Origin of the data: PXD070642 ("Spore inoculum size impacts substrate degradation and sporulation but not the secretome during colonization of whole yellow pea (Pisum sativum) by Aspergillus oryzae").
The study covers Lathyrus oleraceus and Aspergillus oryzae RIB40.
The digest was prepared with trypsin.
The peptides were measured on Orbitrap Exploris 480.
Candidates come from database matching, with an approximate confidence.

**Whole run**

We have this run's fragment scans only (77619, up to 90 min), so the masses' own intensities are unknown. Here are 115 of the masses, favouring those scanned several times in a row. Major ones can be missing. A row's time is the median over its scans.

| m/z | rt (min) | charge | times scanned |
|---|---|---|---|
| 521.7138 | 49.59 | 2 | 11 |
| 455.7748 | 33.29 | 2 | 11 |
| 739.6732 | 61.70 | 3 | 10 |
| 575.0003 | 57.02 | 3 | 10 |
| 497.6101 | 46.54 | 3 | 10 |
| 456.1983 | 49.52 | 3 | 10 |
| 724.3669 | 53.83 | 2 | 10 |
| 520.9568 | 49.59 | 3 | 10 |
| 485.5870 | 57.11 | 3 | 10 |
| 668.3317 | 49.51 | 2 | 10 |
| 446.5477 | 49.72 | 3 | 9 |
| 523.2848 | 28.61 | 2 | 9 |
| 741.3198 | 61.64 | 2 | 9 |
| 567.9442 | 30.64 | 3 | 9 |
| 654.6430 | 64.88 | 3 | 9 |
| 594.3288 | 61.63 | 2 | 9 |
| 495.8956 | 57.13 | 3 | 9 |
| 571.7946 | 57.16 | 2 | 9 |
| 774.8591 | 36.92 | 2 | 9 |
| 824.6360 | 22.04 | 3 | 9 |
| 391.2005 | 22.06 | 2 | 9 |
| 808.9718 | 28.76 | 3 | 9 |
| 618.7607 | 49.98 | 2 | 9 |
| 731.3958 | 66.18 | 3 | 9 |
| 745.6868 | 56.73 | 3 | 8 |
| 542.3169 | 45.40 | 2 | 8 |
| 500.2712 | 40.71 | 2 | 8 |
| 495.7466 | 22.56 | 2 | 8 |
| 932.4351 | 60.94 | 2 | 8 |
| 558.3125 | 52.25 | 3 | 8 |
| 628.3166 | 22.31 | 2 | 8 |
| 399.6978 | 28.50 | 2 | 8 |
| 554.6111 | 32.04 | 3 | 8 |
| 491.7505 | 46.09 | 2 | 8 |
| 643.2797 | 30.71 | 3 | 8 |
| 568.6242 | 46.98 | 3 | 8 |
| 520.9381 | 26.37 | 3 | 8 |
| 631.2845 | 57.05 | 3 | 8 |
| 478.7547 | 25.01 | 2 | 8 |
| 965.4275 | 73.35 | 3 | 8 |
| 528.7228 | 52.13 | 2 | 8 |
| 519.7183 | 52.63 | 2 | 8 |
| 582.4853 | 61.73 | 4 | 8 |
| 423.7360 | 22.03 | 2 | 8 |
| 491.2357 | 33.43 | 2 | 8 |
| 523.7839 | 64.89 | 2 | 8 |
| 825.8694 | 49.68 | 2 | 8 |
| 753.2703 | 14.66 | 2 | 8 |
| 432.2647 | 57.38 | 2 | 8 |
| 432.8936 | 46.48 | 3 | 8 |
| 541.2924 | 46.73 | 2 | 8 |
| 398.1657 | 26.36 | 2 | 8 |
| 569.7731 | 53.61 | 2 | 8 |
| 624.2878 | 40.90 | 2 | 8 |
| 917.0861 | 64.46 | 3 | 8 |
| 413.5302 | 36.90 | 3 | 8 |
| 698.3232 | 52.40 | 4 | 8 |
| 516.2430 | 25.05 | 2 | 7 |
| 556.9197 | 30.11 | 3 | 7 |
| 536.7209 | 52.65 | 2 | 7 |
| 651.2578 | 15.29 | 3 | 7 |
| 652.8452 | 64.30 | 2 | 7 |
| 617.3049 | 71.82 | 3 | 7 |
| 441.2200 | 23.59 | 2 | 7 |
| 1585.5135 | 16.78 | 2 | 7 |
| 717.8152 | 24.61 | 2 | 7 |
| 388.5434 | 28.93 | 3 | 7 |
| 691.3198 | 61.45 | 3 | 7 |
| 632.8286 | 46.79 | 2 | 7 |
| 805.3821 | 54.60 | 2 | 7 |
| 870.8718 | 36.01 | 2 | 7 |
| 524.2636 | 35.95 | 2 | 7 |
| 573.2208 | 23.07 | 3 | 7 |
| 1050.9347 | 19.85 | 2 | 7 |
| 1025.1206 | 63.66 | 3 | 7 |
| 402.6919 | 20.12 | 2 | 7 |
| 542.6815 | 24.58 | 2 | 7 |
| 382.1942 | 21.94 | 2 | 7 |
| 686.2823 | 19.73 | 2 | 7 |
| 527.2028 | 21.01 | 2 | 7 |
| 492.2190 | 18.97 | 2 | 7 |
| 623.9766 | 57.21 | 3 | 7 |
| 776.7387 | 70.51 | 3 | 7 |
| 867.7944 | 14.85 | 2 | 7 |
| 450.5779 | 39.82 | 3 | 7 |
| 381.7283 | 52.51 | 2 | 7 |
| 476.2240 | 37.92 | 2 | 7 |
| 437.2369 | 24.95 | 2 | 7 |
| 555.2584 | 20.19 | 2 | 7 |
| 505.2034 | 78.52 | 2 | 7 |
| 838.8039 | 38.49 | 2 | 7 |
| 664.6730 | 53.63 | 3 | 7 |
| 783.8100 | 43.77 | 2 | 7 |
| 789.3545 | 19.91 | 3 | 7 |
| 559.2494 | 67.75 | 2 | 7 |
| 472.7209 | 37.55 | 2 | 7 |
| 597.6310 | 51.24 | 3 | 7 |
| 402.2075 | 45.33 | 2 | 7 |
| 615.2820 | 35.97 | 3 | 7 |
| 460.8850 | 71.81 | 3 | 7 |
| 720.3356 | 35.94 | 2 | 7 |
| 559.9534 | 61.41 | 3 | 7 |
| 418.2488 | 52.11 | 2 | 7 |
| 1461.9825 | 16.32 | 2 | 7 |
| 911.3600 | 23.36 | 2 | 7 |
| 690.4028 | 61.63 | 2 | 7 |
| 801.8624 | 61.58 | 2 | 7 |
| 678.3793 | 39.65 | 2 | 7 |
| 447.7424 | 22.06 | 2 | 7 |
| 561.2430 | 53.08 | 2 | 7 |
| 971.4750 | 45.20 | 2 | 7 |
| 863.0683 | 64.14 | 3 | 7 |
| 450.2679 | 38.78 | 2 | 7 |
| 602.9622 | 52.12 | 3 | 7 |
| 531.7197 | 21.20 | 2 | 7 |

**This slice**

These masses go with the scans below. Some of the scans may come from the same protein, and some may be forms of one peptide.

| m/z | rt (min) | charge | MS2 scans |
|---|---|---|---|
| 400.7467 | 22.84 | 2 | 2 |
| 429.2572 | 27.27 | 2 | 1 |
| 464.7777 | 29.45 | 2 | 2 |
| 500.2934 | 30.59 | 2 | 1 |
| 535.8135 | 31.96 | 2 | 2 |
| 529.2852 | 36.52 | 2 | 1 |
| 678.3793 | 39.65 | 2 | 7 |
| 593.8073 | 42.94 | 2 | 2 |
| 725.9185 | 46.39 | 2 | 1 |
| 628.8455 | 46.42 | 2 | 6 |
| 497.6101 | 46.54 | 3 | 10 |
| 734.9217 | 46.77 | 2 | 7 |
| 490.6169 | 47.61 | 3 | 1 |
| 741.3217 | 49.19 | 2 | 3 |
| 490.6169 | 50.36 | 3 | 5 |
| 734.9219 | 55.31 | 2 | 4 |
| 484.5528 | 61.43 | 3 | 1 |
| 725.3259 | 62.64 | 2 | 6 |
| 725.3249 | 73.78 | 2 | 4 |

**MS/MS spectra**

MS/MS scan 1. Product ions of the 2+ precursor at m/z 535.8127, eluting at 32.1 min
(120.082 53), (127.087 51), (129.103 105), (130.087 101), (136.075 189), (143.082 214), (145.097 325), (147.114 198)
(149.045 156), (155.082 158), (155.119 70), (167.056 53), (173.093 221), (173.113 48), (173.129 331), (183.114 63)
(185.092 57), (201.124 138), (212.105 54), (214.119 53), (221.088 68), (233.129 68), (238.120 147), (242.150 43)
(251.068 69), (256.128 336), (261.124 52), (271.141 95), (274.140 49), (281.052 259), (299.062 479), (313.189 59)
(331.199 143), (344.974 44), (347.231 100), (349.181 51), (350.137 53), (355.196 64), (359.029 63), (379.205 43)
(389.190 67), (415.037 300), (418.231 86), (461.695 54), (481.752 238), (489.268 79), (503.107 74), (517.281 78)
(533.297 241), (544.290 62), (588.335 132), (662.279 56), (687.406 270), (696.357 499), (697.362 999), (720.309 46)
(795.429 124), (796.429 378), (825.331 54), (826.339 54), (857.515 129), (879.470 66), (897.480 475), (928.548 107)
Fragment assignments:
| m/z | ion |
|---|---|
| 687.406 | y7 |
| 143.082 | b2 |
| 147.114 | y1 |
| 331.199 | y3 |
| 588.335 | y6 |
| 857.515 | y9 |
| 928.548 | y10 |
| 129.103 | y1-H2O |
| 130.087 | y1-NH3 |
| 271.141 | b4 |
| 418.231 | y4 |
| 489.268 | y5 |
| 313.189 | y3-H2O |
| 214.119 | b3 |
Interpretation: AAAGIVVASPSK
Probability: 99%
Close rivals: none

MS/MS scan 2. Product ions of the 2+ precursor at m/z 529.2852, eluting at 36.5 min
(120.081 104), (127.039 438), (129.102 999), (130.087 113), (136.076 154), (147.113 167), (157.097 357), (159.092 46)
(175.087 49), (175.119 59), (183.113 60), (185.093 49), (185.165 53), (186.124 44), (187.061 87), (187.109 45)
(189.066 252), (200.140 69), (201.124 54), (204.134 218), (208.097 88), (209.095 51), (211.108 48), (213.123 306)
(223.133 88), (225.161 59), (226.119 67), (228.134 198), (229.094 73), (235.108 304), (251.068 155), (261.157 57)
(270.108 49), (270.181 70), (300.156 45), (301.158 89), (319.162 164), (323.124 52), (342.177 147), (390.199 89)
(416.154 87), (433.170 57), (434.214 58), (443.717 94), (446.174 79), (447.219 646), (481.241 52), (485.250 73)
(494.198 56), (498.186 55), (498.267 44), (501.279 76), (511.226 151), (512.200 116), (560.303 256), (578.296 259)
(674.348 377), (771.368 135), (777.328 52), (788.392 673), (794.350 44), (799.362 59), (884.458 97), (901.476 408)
Fragment assignments:
| m/z | ion |
|---|---|
| 129.102 | a2 |
| 788.392 | y8 |
| 447.219 | y5 |
| 901.476 | y9 |
| 674.348 | y7 |
| 157.097 | b2 |
| 560.303 | y6 |
| 204.134 | y2 |
| 228.134 | internal-LN |
| 147.113 | y1 |
| 319.162 | y3 |
| 342.177 | internal-LNN |
| 771.368 | y8-NH3 |
| 130.087 | y1-NH3 |
| 390.199 | y4 |
| 229.094 | internal-NN |
| 270.181 | b3 |
| 200.140 | internal-LN-CO |
| 481.241 | b5-NH3 |
| 187.109 | y2-NH3 |
| 498.267 | b5 |
| 186.124 | y2-H2O |
Interpretation: GVLNNIGADGK
Probability: 99%
Close rivals: none

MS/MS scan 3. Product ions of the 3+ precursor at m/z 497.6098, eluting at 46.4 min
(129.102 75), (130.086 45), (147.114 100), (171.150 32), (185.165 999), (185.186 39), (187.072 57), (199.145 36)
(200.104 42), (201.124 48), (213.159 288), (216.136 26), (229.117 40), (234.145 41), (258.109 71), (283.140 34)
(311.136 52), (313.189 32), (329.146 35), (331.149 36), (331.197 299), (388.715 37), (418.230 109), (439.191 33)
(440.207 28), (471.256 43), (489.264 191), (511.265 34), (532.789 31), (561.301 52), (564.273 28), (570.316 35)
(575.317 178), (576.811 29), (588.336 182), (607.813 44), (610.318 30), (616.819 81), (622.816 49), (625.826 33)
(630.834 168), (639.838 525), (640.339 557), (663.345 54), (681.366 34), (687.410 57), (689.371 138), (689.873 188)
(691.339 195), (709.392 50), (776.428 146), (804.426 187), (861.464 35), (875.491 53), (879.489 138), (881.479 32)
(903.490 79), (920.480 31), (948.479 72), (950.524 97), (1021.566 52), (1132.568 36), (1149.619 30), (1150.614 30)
Fragment assignments: none
Interpretation: unassigned

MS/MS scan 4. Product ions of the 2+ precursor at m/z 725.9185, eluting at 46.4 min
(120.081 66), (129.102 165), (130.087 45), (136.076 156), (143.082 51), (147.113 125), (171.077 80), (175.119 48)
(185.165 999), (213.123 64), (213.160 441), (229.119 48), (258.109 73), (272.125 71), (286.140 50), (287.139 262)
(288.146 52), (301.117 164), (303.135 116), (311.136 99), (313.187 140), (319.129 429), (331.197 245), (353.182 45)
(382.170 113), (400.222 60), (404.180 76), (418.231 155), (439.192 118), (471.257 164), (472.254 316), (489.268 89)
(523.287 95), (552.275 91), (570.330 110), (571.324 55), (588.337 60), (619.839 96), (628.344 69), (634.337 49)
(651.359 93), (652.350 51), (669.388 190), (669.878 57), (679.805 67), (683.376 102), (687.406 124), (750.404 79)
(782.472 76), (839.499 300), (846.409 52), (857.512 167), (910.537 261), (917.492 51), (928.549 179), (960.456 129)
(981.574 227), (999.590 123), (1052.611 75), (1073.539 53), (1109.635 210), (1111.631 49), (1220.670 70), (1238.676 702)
Fragment assignments: none
Interpretation: unidentified

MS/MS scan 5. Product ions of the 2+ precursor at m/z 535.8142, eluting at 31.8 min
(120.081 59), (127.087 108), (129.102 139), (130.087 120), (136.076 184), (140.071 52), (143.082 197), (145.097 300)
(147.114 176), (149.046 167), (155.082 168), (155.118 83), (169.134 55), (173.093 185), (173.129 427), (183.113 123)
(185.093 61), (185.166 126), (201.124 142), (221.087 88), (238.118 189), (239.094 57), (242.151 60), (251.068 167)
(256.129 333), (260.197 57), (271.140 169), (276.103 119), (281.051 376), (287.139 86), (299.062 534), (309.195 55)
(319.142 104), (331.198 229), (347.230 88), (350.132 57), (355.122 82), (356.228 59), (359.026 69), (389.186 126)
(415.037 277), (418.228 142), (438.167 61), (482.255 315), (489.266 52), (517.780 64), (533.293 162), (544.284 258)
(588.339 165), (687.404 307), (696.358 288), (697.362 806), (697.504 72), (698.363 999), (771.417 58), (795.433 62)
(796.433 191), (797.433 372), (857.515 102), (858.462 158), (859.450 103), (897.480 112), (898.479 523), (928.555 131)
Same precursor as scan 1 and at about the same time. Recurring here: that scan's y1, y3, y4, y5, y6, y7, y9 and y10.
Fragment assignments:
| m/z | ion |
|---|---|
| 687.404 | y7 |
| 331.198 | y3 |
| 143.082 | b2 |
| 147.114 | y1 |
| 271.140 | b4 |
| 588.339 | y6 |
| 418.228 | y4 |
| 129.102 | y1-H2O |
| 928.555 | y10 |
| 130.087 | y1-NH3 |
| 857.515 | y9 |
| 489.266 | y5 |
Interpretation: AAAGIVVASPSK
Probability: 99%
Close rivals: none

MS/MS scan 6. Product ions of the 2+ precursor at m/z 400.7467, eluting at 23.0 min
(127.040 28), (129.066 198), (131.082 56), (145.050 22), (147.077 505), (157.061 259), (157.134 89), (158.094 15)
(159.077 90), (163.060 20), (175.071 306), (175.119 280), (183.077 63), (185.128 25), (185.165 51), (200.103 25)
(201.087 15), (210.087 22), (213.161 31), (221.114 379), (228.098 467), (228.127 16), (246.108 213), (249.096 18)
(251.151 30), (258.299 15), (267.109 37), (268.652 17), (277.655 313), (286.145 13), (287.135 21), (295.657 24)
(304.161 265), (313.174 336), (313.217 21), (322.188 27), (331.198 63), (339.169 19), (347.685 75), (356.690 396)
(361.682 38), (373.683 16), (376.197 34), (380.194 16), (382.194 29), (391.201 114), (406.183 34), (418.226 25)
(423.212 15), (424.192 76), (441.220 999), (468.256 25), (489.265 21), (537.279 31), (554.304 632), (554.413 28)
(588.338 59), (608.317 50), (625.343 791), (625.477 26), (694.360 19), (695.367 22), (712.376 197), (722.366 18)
Fragment assignments:
| m/z | ion |
|---|---|
| 331.198 | y3 |
| 588.338 | y6 |
| 185.165 | a2 |
| 213.161 | b2 |
| 418.226 | y4 |
| 489.265 | y5 |
Interpretation: IVVASPSK
Probability: 50%
Close rivals: none

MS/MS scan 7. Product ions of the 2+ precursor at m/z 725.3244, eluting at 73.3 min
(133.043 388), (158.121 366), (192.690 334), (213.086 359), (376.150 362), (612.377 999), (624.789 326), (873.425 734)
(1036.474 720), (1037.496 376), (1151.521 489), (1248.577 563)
Fragment assignments:
| m/z | ion |
|---|---|
| 873.425 | y6 |
| 1036.474 | y7 |
| 1248.577 | y9 |
| 1151.521 | y8 |
| 376.150 | internal-PDY |
| 213.086 | internal-PD |
| 624.789 | y9 2+ |
Interpretation: SNPDYFYTWTR
Probability: 90%
Close rivals: none

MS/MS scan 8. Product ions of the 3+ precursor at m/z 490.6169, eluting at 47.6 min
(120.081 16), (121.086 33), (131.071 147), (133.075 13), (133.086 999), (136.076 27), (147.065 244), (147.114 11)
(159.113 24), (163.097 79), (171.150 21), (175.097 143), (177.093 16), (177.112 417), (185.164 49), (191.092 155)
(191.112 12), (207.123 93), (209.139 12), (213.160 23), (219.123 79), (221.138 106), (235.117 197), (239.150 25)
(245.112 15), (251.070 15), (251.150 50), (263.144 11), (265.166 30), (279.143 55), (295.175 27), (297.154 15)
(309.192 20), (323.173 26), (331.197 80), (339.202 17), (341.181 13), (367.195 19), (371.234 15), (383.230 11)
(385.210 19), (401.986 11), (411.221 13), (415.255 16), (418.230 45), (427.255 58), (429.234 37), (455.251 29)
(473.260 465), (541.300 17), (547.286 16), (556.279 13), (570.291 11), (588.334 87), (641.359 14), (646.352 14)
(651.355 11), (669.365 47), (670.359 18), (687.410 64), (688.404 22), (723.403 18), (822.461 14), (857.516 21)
Fragment assignments:
| m/z | ion |
|---|---|
| 588.334 | y6 |
| 331.197 | y3 |
| 687.410 | y7 |
| 185.164 | a2 |
| 669.365 | b8 |
| 418.230 | y4 |
| 213.160 | b2 |
| 857.516 | y9 |
| 541.300 | b6 |
| 641.359 | a8 |
| 651.355 | b8-H2O |
| 147.114 | y1 |
Interpretation: LVEGAAAGIVVASPSK as its M+1 isotope
Probability: 90%
Close rivals: none

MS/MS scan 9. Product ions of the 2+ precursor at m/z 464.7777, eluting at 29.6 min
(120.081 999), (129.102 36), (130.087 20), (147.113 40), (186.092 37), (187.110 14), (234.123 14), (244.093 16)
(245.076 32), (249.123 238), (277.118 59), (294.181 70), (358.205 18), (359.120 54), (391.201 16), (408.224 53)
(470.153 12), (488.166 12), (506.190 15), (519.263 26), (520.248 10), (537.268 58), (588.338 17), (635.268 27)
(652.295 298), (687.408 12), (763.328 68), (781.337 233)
Compared with scan 1, this peptide measures about 142.07 Da lighter. Shared peaks include scan 1's y1, y6 and y7.
Fragment assignments:
| m/z | ion |
|---|---|
| 147.113 | y1 |
| 129.102 | y1-H2O |
| 130.087 | y1-NH3 |
| 588.338 | y6 |
| 687.408 | y7 |
Interpretation: AGIVVASPSK
Probability: 80%
Close rivals: none

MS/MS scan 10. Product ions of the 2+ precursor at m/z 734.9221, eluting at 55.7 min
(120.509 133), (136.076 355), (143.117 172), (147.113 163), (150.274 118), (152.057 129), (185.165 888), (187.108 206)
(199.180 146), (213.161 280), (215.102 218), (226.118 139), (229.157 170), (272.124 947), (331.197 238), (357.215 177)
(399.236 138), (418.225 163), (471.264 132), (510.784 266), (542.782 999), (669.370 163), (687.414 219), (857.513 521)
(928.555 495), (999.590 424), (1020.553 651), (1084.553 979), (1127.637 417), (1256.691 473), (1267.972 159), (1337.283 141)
Against scan 5, the neutral mass is about 398.22 Da heavier. Shared peaks include that scan's y1, y3, y4, y7, y9 and y10. Moved by the same mass: that scan's b4 to 669.370 (b8 here).
Fragment assignments:
| m/z | ion |
|---|---|
| 272.124 | internal-SPS |
| 185.165 | a2 |
| 857.513 | y9 |
| 928.555 | y10 |
| 1256.691 | y14 |
| 999.590 | y11 |
| 1127.637 | y13 |
| 213.161 | b2 |
| 331.197 | y3 |
| 687.414 | y7 |
| 357.215 | internal-VVAS |
| 418.225 | y4 |
| 669.370 | b8 |
| 147.113 | y1 |
| 471.264 | y5-H2O |
Interpretation: LVEGAAAGIVVASPSK
Probability: 99%
Close rivals: none

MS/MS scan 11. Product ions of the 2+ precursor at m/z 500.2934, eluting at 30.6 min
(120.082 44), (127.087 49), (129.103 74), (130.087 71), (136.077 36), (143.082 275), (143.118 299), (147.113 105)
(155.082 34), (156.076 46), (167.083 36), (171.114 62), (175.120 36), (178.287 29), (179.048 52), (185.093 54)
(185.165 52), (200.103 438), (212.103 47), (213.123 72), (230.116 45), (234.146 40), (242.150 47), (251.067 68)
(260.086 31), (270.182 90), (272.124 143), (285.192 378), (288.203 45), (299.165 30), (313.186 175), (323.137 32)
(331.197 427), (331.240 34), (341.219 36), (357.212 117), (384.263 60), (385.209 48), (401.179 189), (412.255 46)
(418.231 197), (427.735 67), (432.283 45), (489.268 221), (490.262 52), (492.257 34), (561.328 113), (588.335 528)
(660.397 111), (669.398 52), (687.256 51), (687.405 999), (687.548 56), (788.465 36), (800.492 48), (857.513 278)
Against scan 1, the neutral mass is about 71.04 Da lighter. Recurring here: scan 1's b2, y1, y3, y4, y5, y6, y7 and y9. Moved by the same mass: that scan's b4 to 200.103 (b3 here).
Fragment assignments:
| m/z | ion |
|---|---|
| 687.405 | y7 |
| 588.335 | y6 |
| 200.103 | b3 |
| 331.197 | y3 |
| 285.192 | a4 |
| 143.118 | internal-GI-CO |
| 857.513 | y9 |
| 143.082 | b2 |
| 489.268 | y5 |
| 418.231 | y4 |
| 313.186 | b4 |
| 272.124 | internal-SPS |
| 357.212 | internal-VVAS |
| 147.113 | y1 |
| 270.182 | internal-GIV |
| 129.103 | y1-H2O |
| 130.087 | y1-NH3 |
| 171.114 | internal-GI |
| 384.263 | a5 |
| 185.093 | internal-SP |
| 669.398 | b8 |
| 800.492 | y8 |
| 242.150 | internal-AGI |
| 412.255 | b5 |
| 234.146 | y2 |
| 167.083 | internal-SP-H2O |
| 341.219 | internal-AGIV |
Interpretation: AAGIVVASPSK
Probability: 99%
Close rivals: none

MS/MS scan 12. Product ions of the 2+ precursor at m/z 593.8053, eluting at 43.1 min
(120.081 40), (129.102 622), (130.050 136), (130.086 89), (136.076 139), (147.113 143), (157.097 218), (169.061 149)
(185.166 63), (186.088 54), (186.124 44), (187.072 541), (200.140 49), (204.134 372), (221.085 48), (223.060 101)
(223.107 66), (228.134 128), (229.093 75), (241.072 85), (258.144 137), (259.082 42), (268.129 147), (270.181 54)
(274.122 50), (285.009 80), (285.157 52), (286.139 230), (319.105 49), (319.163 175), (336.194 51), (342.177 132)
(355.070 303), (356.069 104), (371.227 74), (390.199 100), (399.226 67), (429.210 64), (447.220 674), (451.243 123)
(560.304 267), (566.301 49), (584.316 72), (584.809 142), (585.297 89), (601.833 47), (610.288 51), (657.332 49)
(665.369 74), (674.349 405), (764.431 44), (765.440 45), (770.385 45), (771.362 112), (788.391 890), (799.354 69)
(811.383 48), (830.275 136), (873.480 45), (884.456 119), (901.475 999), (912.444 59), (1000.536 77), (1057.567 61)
Relative to scan 2, this peptide measures about 129.04 Da heavier. Shared peaks include scan 2's y2, y3, y4, y5, y6, y7, y8 and y9. Shifted by that mass: that scan's b2 to 286.139 (b3 here), b3 to 399.226 (b4 here).
Fragment assignments:
| m/z | ion |
|---|---|
| 901.475 | y9 |
| 788.391 | y8 |
| 447.220 | y5 |
| 129.102 | y1-H2O |
| 187.072 | b2 |
| 674.349 | y7 |
| 204.134 | y2 |
| 560.304 | y6 |
| 286.139 | b3 |
| 157.097 | internal-GV |
| 319.163 | y3 |
| 169.061 | b2-H2O |
| 268.129 | b3-H2O |
| 147.113 | y1 |
| 258.144 | a3 |
| 342.177 | internal-LNN |
| 228.134 | internal-LN |
| 451.243 | y9 2+ |
| 884.456 | y9-NH3 |
| 771.362 | y8-NH3 |
| 390.199 | y4 |
| 130.086 | y1-NH3 |
| 585.297 | prec-NH3 2+ |
| 1000.536 | y10 |
| 229.093 | internal-NN |
| 371.227 | a4 |
| 399.226 | b4 |
| 429.210 | y5-H2O |
| 1057.567 | y11 |
| 270.181 | internal-GVL |
| 285.157 | internal-NIG |
| 610.288 | b6-NH3 |
| 200.140 | internal-LN-CO |
| 770.385 | y8-H2O |
| 186.124 | y2-H2O |
Interpretation: Q(deam)GVLNNIGADGK
Probability: 99%
Close rivals: none

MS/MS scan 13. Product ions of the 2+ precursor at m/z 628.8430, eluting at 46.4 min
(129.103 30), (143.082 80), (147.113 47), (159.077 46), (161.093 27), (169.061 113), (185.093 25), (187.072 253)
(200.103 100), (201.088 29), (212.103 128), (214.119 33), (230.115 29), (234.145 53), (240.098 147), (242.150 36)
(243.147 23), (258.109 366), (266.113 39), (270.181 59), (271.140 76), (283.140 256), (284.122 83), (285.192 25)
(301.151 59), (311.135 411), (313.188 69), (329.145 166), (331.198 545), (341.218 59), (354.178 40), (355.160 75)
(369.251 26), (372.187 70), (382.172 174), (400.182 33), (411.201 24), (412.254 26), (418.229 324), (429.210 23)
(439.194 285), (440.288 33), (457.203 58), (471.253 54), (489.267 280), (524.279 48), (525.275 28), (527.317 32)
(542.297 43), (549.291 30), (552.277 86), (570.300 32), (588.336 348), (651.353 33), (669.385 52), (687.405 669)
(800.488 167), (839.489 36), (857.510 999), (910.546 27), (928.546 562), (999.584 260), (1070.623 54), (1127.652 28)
Against scan 5, this peptide measures about 186.06 Da heavier. The peaks in common include scan 5's y1, y3, y4, y5, y6, y7, y9 and y10. Moved by the same mass: that scan's b2 to 329.145 (b4 here), b4 to 457.203 (b6 here).
Fragment assignments:
| m/z | ion |
|---|---|
| 857.510 | y9 |
| 687.405 | y7 |
| 928.546 | y10 |
| 331.198 | y3 |
| 311.135 | b4-H2O |
| 258.109 | b3 |
| 588.336 | y6 |
| 418.229 | y4 |
| 439.194 | b6-H2O |
| 489.267 | y5 |
| 999.584 | y11 |
| 187.072 | b2 |
| 382.172 | b5-H2O |
| 800.488 | y8 |
| 329.145 | b4 |
| 240.098 | b3-H2O |
| 169.061 | b2-H2O |
| 200.103 | internal-GAA |
| 552.277 | b7-H2O |
| 143.082 | internal-AA |
| 271.140 | internal-GAAA |
| 372.187 | a5 |
| 313.188 | y3-H2O |
| 270.181 | internal-GIV |
| 301.151 | a4 |
| 341.218 | internal-AGIV |
| 457.203 | b6 |
| 1070.623 | y12 |
| 471.253 | y5-H2O |
| 234.145 | y2 |
| 147.113 | y1 |
| 159.077 | a2 |
| 242.150 | internal-AGI |
| 400.182 | b5 |
| 214.119 | internal-AAA |
| 129.103 | y1-H2O |
| 230.115 | a3 |
| 1127.652 | y13 |
| 369.251 | internal-GIVV |
| 185.093 | internal-SP |
| 429.210 | a6 |
Interpretation: EGAAAGIVVASPSK
Probability: 99%
Close rivals: none

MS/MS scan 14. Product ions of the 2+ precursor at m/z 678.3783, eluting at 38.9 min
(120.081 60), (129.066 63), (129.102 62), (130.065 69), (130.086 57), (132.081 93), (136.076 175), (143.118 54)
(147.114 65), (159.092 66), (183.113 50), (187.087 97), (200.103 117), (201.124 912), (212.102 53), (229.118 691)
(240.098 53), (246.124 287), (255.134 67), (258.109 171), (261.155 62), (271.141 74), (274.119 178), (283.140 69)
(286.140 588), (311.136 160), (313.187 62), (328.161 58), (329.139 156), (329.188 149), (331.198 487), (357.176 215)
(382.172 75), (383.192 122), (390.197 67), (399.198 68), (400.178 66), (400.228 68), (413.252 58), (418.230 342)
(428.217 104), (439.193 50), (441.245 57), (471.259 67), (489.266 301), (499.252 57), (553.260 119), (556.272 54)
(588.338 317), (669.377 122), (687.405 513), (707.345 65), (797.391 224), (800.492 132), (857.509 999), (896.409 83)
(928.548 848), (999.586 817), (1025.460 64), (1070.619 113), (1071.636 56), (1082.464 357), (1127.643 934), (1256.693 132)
Against scan 13, this peptide measures about 99.07 Da heavier. Recurring here: that scan's y6, y7, y8, y9, y10, y11, y12 and y13. Moved by the same mass: scan 13's b2 to 286.140 (b3 here), b3 to 357.176 (b4 here), b4 to 428.217 (b5 here), b5 to 499.252 (b6 here), b6 to 556.272 (b7 here).
Fragment assignments:
| m/z | ion |
|---|---|
| 857.509 | y9 |
| 1127.643 | y13 |
| 201.124 | a2 |
| 928.548 | y10 |
| 999.586 | y11 |
| 229.118 | b2 |
| 286.140 | b3 |
| 687.405 | y7 |
| 331.198 | y3 |
| 418.230 | y4 |
| 588.338 | y6 |
| 489.266 | y5 |
| 357.176 | b4 |
| 258.109 | internal-EGA |
| 1256.693 | y14 |
| 800.492 | y8 |
| 669.377 | prec-H2O 2+ |
| 200.103 | internal-GAA |
| 1070.619 | y12 |
| 428.217 | b5 |
| 271.141 | internal-GAAA |
| 471.259 | y5-H2O |
| 147.114 | y1 |
| 129.066 | internal-GA |
| 129.102 | y1-H2O |
| 313.187 | y3-H2O |
| 499.252 | b6 |
| 130.086 | y1-NH3 |
| 556.272 | b7 |
| 240.098 | internal-EGA-H2O |
Interpretation: VEGAAAGIVVASPSK
Probability: 99%
Close rivals: none

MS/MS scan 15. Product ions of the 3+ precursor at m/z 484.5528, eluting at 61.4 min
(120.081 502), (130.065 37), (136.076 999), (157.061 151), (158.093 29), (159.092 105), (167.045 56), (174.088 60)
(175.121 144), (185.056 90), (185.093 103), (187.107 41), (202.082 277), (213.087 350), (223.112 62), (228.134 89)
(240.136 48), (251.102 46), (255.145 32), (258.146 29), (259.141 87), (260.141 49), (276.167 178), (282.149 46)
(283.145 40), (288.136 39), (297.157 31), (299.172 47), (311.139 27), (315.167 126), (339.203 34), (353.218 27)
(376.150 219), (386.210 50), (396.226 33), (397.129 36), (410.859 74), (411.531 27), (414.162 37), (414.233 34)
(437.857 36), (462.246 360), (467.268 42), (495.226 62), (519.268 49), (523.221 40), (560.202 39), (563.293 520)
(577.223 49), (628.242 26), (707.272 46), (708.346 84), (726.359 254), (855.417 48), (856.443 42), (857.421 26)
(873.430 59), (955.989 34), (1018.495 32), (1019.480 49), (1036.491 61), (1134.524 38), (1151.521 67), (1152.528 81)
Fragment assignments:
| m/z | ion |
|---|---|
| 136.076 | imm(Y) |
| 563.293 | y4 |
| 120.081 | imm(F) |
| 462.246 | y3 |
| 213.087 | internal-PD |
| 202.082 | b2 |
| 726.359 | y5 |
| 376.150 | internal-PDY |
| 276.167 | y2 |
| 175.121 | y1 |
| 159.092 | imm(W) |
| 185.093 | internal-PD-CO |
| 185.056 | b2-NH3 |
| 259.141 | y2-NH3 |
| 708.346 | y5-H2O |
| 1152.528 | y8 iso1 |
| 1151.521 | y8 |
| 223.112 | y3-NH3 2+ |
| 1036.491 | y7 |
| 174.088 | a2 |
| 873.430 | y6 |
| 577.223 | b5 |
| 260.141 | internal-TW-CO |
| 855.417 | y6-H2O |
| 282.149 | y4 2+ |
| 707.272 | b6-NH3 |
| 523.221 | internal-PDYF |
| 283.145 | internal-YF-CO |
| 288.136 | internal-TW |
| 560.202 | b5-NH3 |
| 414.162 | b4 |
| 158.093 | y1-NH3 |
| 311.139 | internal-YF |
Interpretation: SNPDYFYTWTR as its M+2 isotope
Probability: 99%
Close rivals: none

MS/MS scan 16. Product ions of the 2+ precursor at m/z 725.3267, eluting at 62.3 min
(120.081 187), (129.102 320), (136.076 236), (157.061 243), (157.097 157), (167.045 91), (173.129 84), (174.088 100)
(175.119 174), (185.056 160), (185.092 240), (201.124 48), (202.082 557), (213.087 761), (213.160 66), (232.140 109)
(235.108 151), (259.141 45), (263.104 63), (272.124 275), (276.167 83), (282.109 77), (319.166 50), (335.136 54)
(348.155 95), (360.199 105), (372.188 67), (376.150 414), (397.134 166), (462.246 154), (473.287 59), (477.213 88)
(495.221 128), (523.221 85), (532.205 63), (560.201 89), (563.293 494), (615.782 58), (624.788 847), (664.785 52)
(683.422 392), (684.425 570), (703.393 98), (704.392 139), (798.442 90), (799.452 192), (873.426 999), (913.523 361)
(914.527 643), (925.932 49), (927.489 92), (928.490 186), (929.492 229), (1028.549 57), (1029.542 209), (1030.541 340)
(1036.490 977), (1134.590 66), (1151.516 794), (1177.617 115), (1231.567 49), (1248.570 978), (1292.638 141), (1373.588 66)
The same precursor as scan 7, but 11 min earlier. Recurring here: scan 7's y6, y7, y8, y9 and y9 2+.
Fragment assignments:
| m/z | ion |
|---|---|
| 873.426 | y6 |
| 1248.570 | y9 |
| 1036.490 | y7 |
| 624.788 | y9 2+ |
| 1151.516 | y8 |
| 213.087 | internal-PD |
| 202.082 | b2 |
| 563.293 | y4 |
| 376.150 | internal-PDY |
| 185.092 | internal-PD-CO |
| 136.076 | imm(Y) |
| 120.081 | imm(F) |
| 175.119 | y1 |
| 397.134 | b4-NH3 |
| 185.056 | b2-NH3 |
| 462.246 | y3 |
| 174.088 | a2 |
| 560.201 | b5-NH3 |
| 523.221 | internal-PDYF |
| 276.167 | y2 |
| 282.109 | b3-NH3 |
| 615.782 | y9-H2O 2+ |
| 259.141 | y2-NH3 |
Interpretation: SNPDYFYTWTR
Probability: 99%
Close rivals: none
Looks chimeric with: GVDFTEDPLLQGR/2 at m/z 723.86, with b2 157.097, y2 232.140, b3 272.124, y3 360.199, y4 473.287, y6 683.422, y7 798.442, y8 927.489

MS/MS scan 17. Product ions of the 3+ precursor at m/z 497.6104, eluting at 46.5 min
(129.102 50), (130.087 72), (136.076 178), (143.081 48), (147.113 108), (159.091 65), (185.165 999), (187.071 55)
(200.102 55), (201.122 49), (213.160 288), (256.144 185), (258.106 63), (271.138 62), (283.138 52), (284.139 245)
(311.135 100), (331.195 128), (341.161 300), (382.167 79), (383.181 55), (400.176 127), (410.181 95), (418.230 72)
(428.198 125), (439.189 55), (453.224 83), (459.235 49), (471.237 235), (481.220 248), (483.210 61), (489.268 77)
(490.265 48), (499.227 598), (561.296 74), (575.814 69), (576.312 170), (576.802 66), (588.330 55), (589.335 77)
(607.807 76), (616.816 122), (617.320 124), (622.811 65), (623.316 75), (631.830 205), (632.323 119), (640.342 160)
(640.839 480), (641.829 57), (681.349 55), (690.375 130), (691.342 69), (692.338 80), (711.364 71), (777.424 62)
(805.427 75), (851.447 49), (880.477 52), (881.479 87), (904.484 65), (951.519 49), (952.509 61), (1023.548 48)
Fragment assignments:
| m/z | ion |
|---|---|
| 185.165 | a2 |
| 213.160 | b2 |
| 331.195 | y3 |
| 147.113 | y1 |
| 489.268 | y5 |
| 418.230 | y4 |
| 130.087 | y1-NH3 |
| 691.342 | b8 |
| 271.138 | internal-GAAA |
| 200.102 | internal-GAA |
| 588.330 | y6 |
| 129.102 | y1-H2O |
Interpretation: LVEGAAAGIVVASPSK with a sodium ion in place of a proton (+21.982 Da) (unlocalised)
Probability: 40%
Close rivals: none

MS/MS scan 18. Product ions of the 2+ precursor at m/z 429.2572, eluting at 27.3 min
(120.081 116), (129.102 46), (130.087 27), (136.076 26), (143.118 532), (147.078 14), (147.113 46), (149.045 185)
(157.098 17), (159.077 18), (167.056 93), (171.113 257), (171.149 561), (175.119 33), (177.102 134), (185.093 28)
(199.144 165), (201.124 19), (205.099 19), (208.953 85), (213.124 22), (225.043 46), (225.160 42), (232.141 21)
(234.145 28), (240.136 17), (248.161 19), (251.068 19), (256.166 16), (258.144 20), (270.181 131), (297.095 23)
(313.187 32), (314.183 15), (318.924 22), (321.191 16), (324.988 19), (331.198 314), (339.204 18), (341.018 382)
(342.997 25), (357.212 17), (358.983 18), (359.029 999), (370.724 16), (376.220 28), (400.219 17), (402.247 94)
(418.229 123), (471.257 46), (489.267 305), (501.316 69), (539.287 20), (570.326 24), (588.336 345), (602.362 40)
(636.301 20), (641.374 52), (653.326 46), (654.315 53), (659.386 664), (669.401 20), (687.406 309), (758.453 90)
Against scan 11, this peptide measures about 142.07 Da lighter. The peaks in common include scan 11's y1, y2, y3, y4, y5, y6 and y7. Moved by the same mass: that scan's b4 to 171.113 (b2 here), b5 to 270.181 (b3 here).
Fragment assignments:
| m/z | ion |
|---|---|
| 143.118 | a2 |
| 588.336 | y6 |
| 331.198 | y3 |
| 687.406 | y7 |
| 489.267 | y5 |
| 171.113 | b2 |
| 270.181 | b3 |
| 418.229 | y4 |
| 471.257 | y5-H2O |
| 129.102 | y1-H2O |
| 147.113 | y1 |
| 313.187 | y3-H2O |
| 234.145 | y2 |
| 130.087 | y1-NH3 |
| 570.326 | y6-H2O |
| 258.144 | internal-VAS |
| 400.219 | y4-H2O |
| 240.136 | internal-VAS-H2O |
| 357.212 | internal-VVAS |
Interpretation: GIVVASPSK
Probability: 99%
Close rivals: none

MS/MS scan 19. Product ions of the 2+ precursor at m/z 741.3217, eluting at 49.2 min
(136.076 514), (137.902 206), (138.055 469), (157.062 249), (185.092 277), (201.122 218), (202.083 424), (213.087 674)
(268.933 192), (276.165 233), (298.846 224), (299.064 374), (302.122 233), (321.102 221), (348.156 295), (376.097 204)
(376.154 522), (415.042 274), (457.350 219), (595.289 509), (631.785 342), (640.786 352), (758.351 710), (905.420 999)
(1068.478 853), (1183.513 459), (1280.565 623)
Relative to scan 16, the neutral mass is about 31.99 Da heavier. The peaks in common include scan 16's b2 and y2. Shifted by that mass: scan 16's y4 to 595.289, y6 to 905.420, y7 to 1068.478, y8 to 1183.513, y9 to 1280.565.
Fragment assignments:
| m/z | ion |
|---|---|
| 905.420 | y6 |
| 1068.478 | y7 |
| 758.351 | y5 |
| 213.087 | internal-PD |
| 1280.565 | y9 |
| 376.154 | internal-PDY |
| 136.076 | imm(Y) |
| 595.289 | y4 |
| 1183.513 | y8 |
| 202.083 | b2 |
| 640.786 | y9 2+ |
| 631.785 | y9-H2O 2+ |
| 185.092 | internal-PD-CO |
| 276.165 | y2 |
Interpretation: SNPDYFYTW(diox)TR
Probability: 85%
Close rivals: none

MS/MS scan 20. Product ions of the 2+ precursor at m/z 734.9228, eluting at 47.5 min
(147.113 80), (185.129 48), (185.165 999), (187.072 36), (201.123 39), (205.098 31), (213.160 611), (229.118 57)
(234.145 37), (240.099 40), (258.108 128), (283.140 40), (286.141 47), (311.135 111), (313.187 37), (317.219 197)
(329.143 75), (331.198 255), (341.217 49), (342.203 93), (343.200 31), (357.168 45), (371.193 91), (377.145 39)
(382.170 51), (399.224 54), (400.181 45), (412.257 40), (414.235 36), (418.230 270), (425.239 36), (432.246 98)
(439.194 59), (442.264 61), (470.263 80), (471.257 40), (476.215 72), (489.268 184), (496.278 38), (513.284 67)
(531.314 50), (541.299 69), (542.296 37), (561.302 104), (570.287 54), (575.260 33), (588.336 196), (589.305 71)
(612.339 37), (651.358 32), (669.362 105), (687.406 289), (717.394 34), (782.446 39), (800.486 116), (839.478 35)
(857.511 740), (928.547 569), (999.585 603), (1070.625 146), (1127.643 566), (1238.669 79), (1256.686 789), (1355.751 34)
Same precursor as scan 10, but 8 min earlier. The peaks in common include that scan's y3, y4, y7, y9, y10, y11, y13 and y14.
Fragment assignments:
| m/z | ion |
|---|---|
| 185.165 | a2 |
| 1256.686 | y14 |
| 857.511 | y9 |
| 213.160 | b2 |
| 999.585 | y11 |
| 928.547 | y10 |
| 1127.643 | y13 |
| 687.406 | y7 |
| 418.230 | y4 |
| 331.198 | y3 |
| 588.336 | y6 |
| 489.268 | y5 |
| 1070.625 | y12 |
| 258.108 | internal-EGA |
| 800.486 | y8 |
| 669.362 | b8 |
| 342.203 | b3 |
| 470.263 | b5 |
| 147.113 | y1 |
| 1238.669 | y14-H2O |
| 541.299 | b6 |
| 442.264 | a5 |
| 229.118 | internal-VE |
| 399.224 | b4 |
| 341.217 | internal-AGIV |
| 286.141 | internal-VEG |
| 240.099 | internal-EGA-H2O |
| 471.257 | y5-H2O |
| 782.446 | b9 |
| 201.123 | internal-VE-CO |
| 313.187 | y3-H2O |
| 234.145 | y2 |
| 612.339 | b7 |
| 187.072 | internal-EG |
| 1355.751 | y15 |
Interpretation: LVEGAAAGIVVASPSK
Probability: 99%
Close rivals: none

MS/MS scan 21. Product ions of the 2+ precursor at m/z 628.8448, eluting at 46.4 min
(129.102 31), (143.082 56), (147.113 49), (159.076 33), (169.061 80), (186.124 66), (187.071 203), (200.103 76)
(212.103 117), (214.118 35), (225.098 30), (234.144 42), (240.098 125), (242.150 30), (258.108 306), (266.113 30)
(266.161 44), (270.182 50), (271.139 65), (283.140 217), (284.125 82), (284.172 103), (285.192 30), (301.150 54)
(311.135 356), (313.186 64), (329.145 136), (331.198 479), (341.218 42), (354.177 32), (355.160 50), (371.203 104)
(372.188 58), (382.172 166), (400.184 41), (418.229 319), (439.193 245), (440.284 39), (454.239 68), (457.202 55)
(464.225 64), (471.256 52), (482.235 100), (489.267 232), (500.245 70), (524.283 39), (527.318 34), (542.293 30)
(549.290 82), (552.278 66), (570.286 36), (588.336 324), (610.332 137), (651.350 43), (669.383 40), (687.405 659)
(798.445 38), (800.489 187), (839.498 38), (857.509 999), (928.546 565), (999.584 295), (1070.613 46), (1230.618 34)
The same precursor as scan 13 and at about the same time. Recurring here: scan 13's y5, y6, y7, y8, y9, y10, y11 and y12.
Fragment assignments:
| m/z | ion |
|---|---|
| 857.509 | y9 |
| 687.405 | y7 |
| 928.546 | y10 |
| 331.198 | y3 |
| 311.135 | b4-H2O |
| 588.336 | y6 |
| 418.229 | y4 |
| 258.108 | b3 |
| 999.584 | y11 |
| 439.193 | b6-H2O |
| 489.267 | y5 |
| 187.071 | b2 |
| 800.489 | y8 |
| 382.172 | b5-H2O |
| 329.145 | b4 |
| 240.098 | b3-H2O |
| 169.061 | b2-H2O |
| 200.103 | internal-GAA |
| 552.278 | b7-H2O |
| 271.139 | internal-GAAA |
| 313.186 | y3-H2O |
| 372.188 | a5 |
| 143.082 | internal-AA |
| 457.202 | b6 |
| 301.150 | a4 |
| 471.256 | y5-H2O |
| 270.182 | internal-GIV |
| 147.113 | y1 |
| 1070.613 | y12 |
| 651.350 | b8-H2O |
| 341.218 | internal-AGIV |
| 234.144 | y2 |
| 400.184 | b5 |
| 839.498 | y9-H2O |
| 570.286 | b7 |
| 214.118 | internal-AAA |
| 159.076 | a2 |
| 129.102 | y1-H2O |
| 242.150 | internal-AGI |
| 542.293 | a7 |
Interpretation: EGAAAGIVVASPSK
Probability: 99%
Close rivals: none

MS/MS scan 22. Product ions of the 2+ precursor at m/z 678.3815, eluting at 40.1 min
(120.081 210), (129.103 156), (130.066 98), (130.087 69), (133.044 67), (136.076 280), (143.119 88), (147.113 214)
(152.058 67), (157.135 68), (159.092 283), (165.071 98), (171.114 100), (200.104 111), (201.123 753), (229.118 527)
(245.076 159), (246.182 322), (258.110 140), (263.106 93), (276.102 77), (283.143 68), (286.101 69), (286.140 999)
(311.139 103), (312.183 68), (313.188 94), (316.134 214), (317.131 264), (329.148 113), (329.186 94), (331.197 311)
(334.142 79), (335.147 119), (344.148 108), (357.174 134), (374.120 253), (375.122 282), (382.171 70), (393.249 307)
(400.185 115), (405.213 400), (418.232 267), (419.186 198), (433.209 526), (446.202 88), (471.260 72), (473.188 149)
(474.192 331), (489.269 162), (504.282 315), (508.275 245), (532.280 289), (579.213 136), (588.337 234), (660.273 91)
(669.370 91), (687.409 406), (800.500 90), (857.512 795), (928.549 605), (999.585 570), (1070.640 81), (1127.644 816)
The same precursor as scan 14. Recurring here: scan 14's y5, y6, y7, y8, y9, y10, y11 and y13.
Fragment assignments:
| m/z | ion |
|---|---|
| 286.140 | b3 |
| 1127.644 | y13 |
| 857.512 | y9 |
| 201.123 | a2 |
| 928.549 | y10 |
| 999.585 | y11 |
| 229.118 | b2 |
| 687.409 | y7 |
| 331.197 | y3 |
| 418.232 | y4 |
| 588.337 | y6 |
| 147.113 | y1 |
| 489.269 | y5 |
| 129.103 | y1-H2O |
| 258.110 | internal-EGA |
| 357.174 | b4 |
| 329.148 | internal-EGAA |
| 200.104 | internal-GAA |
| 171.114 | internal-GI |
| 313.188 | y3-H2O |
| 329.186 | a4 |
| 800.500 | y8 |
| 143.119 | internal-GI-CO |
| 471.260 | y5-H2O |
| 130.087 | y1-NH3 |
Interpretation: VEGAAAGIVVASPSK
Probability: 99%
Close rivals: none

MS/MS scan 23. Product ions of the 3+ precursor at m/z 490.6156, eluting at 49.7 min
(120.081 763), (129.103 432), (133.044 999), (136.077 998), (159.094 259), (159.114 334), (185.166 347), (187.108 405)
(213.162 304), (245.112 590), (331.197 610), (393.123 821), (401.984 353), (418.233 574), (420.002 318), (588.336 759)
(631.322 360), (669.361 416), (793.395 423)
Fragment assignments:
| m/z | ion |
|---|---|
| 588.336 | y6 |
| 331.197 | y3 |
| 418.233 | y4 |
| 129.103 | y1-H2O |
| 669.361 | b8 |
| 185.166 | a2 |
| 213.162 | b2 |
Interpretation: LVEGAAAGIVVASPSK as its M+1 isotope
Probability: 90%
Close rivals: none

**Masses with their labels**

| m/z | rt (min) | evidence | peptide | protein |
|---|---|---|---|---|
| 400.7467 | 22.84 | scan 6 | IVVASPSK (only a guess) | glucan 1,4-alpha-glucosidase (Q2ULP9), if the peptide is right |
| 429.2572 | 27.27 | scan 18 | GIVVASPSK | glucan 1,4-alpha-glucosidase (Q2ULP9) |
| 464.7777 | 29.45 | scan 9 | AGIVVASPSK (uncertain) | glucan 1,4-alpha-glucosidase (Q2ULP9), if the peptide is right |
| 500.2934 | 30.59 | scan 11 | AAGIVVASPSK | glucan 1,4-alpha-glucosidase (Q2ULP9) |
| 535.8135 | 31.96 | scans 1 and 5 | AAAGIVVASPSK | glucan 1,4-alpha-glucosidase (Q2ULP9) |
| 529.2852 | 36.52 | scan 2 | GVLNNIGADGK | glucan 1,4-alpha-glucosidase (Q2ULP9) |
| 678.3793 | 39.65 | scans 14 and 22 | VEGAAAGIVVASPSK | glucan 1,4-alpha-glucosidase (Q2ULP9) |
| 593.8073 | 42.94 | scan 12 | Q(deam)GVLNNIGADGK | glucan 1,4-alpha-glucosidase (Q2ULP9) |
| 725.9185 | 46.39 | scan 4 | unknown | - |
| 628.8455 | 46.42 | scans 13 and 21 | EGAAAGIVVASPSK | glucan 1,4-alpha-glucosidase (Q2ULP9) |
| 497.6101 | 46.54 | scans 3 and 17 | LVEGAAAGIVVASPSK and a sodium ion in place of a proton (+21.982 Da), position not fixed by the fragments (only a guess) | glucan 1,4-alpha-glucosidase (Q2ULP9), if the peptide is right |
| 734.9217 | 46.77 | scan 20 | LVEGAAAGIVVASPSK | glucan 1,4-alpha-glucosidase (Q2ULP9) |
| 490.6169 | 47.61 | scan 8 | LVEGAAAGIVVASPSK as its M+1 isotope | glucan 1,4-alpha-glucosidase (Q2ULP9) |
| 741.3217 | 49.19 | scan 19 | SNPDYFYTW(diox)TR | glucan 1,4-alpha-glucosidase (Q2ULP9) |
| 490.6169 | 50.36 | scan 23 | LVEGAAAGIVVASPSK as its M+1 isotope | glucan 1,4-alpha-glucosidase (Q2ULP9) |
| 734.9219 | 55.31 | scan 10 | LVEGAAAGIVVASPSK | glucan 1,4-alpha-glucosidase (Q2ULP9) |
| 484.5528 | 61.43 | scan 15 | SNPDYFYTWTR as its M+2 isotope | glucan 1,4-alpha-glucosidase (Q2ULP9) |
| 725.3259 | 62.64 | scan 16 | SNPDYFYTWTR | glucan 1,4-alpha-glucosidase (Q2ULP9) |
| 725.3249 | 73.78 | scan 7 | SNPDYFYTWTR | glucan 1,4-alpha-glucosidase (Q2ULP9) |

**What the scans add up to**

- Scans 1, 2, 5, 7, 8, 10, 11, 12, 13, 14, 15, 16, 18, 19, 20, 21, 22 and 23: 9 peptides of glucan 1,4-alpha-glucosidase (AO090003000321, Q2ULP9). These scans cover residues 43-81 of its 493 residues. Scans 6, 9 and 17 may belong here too.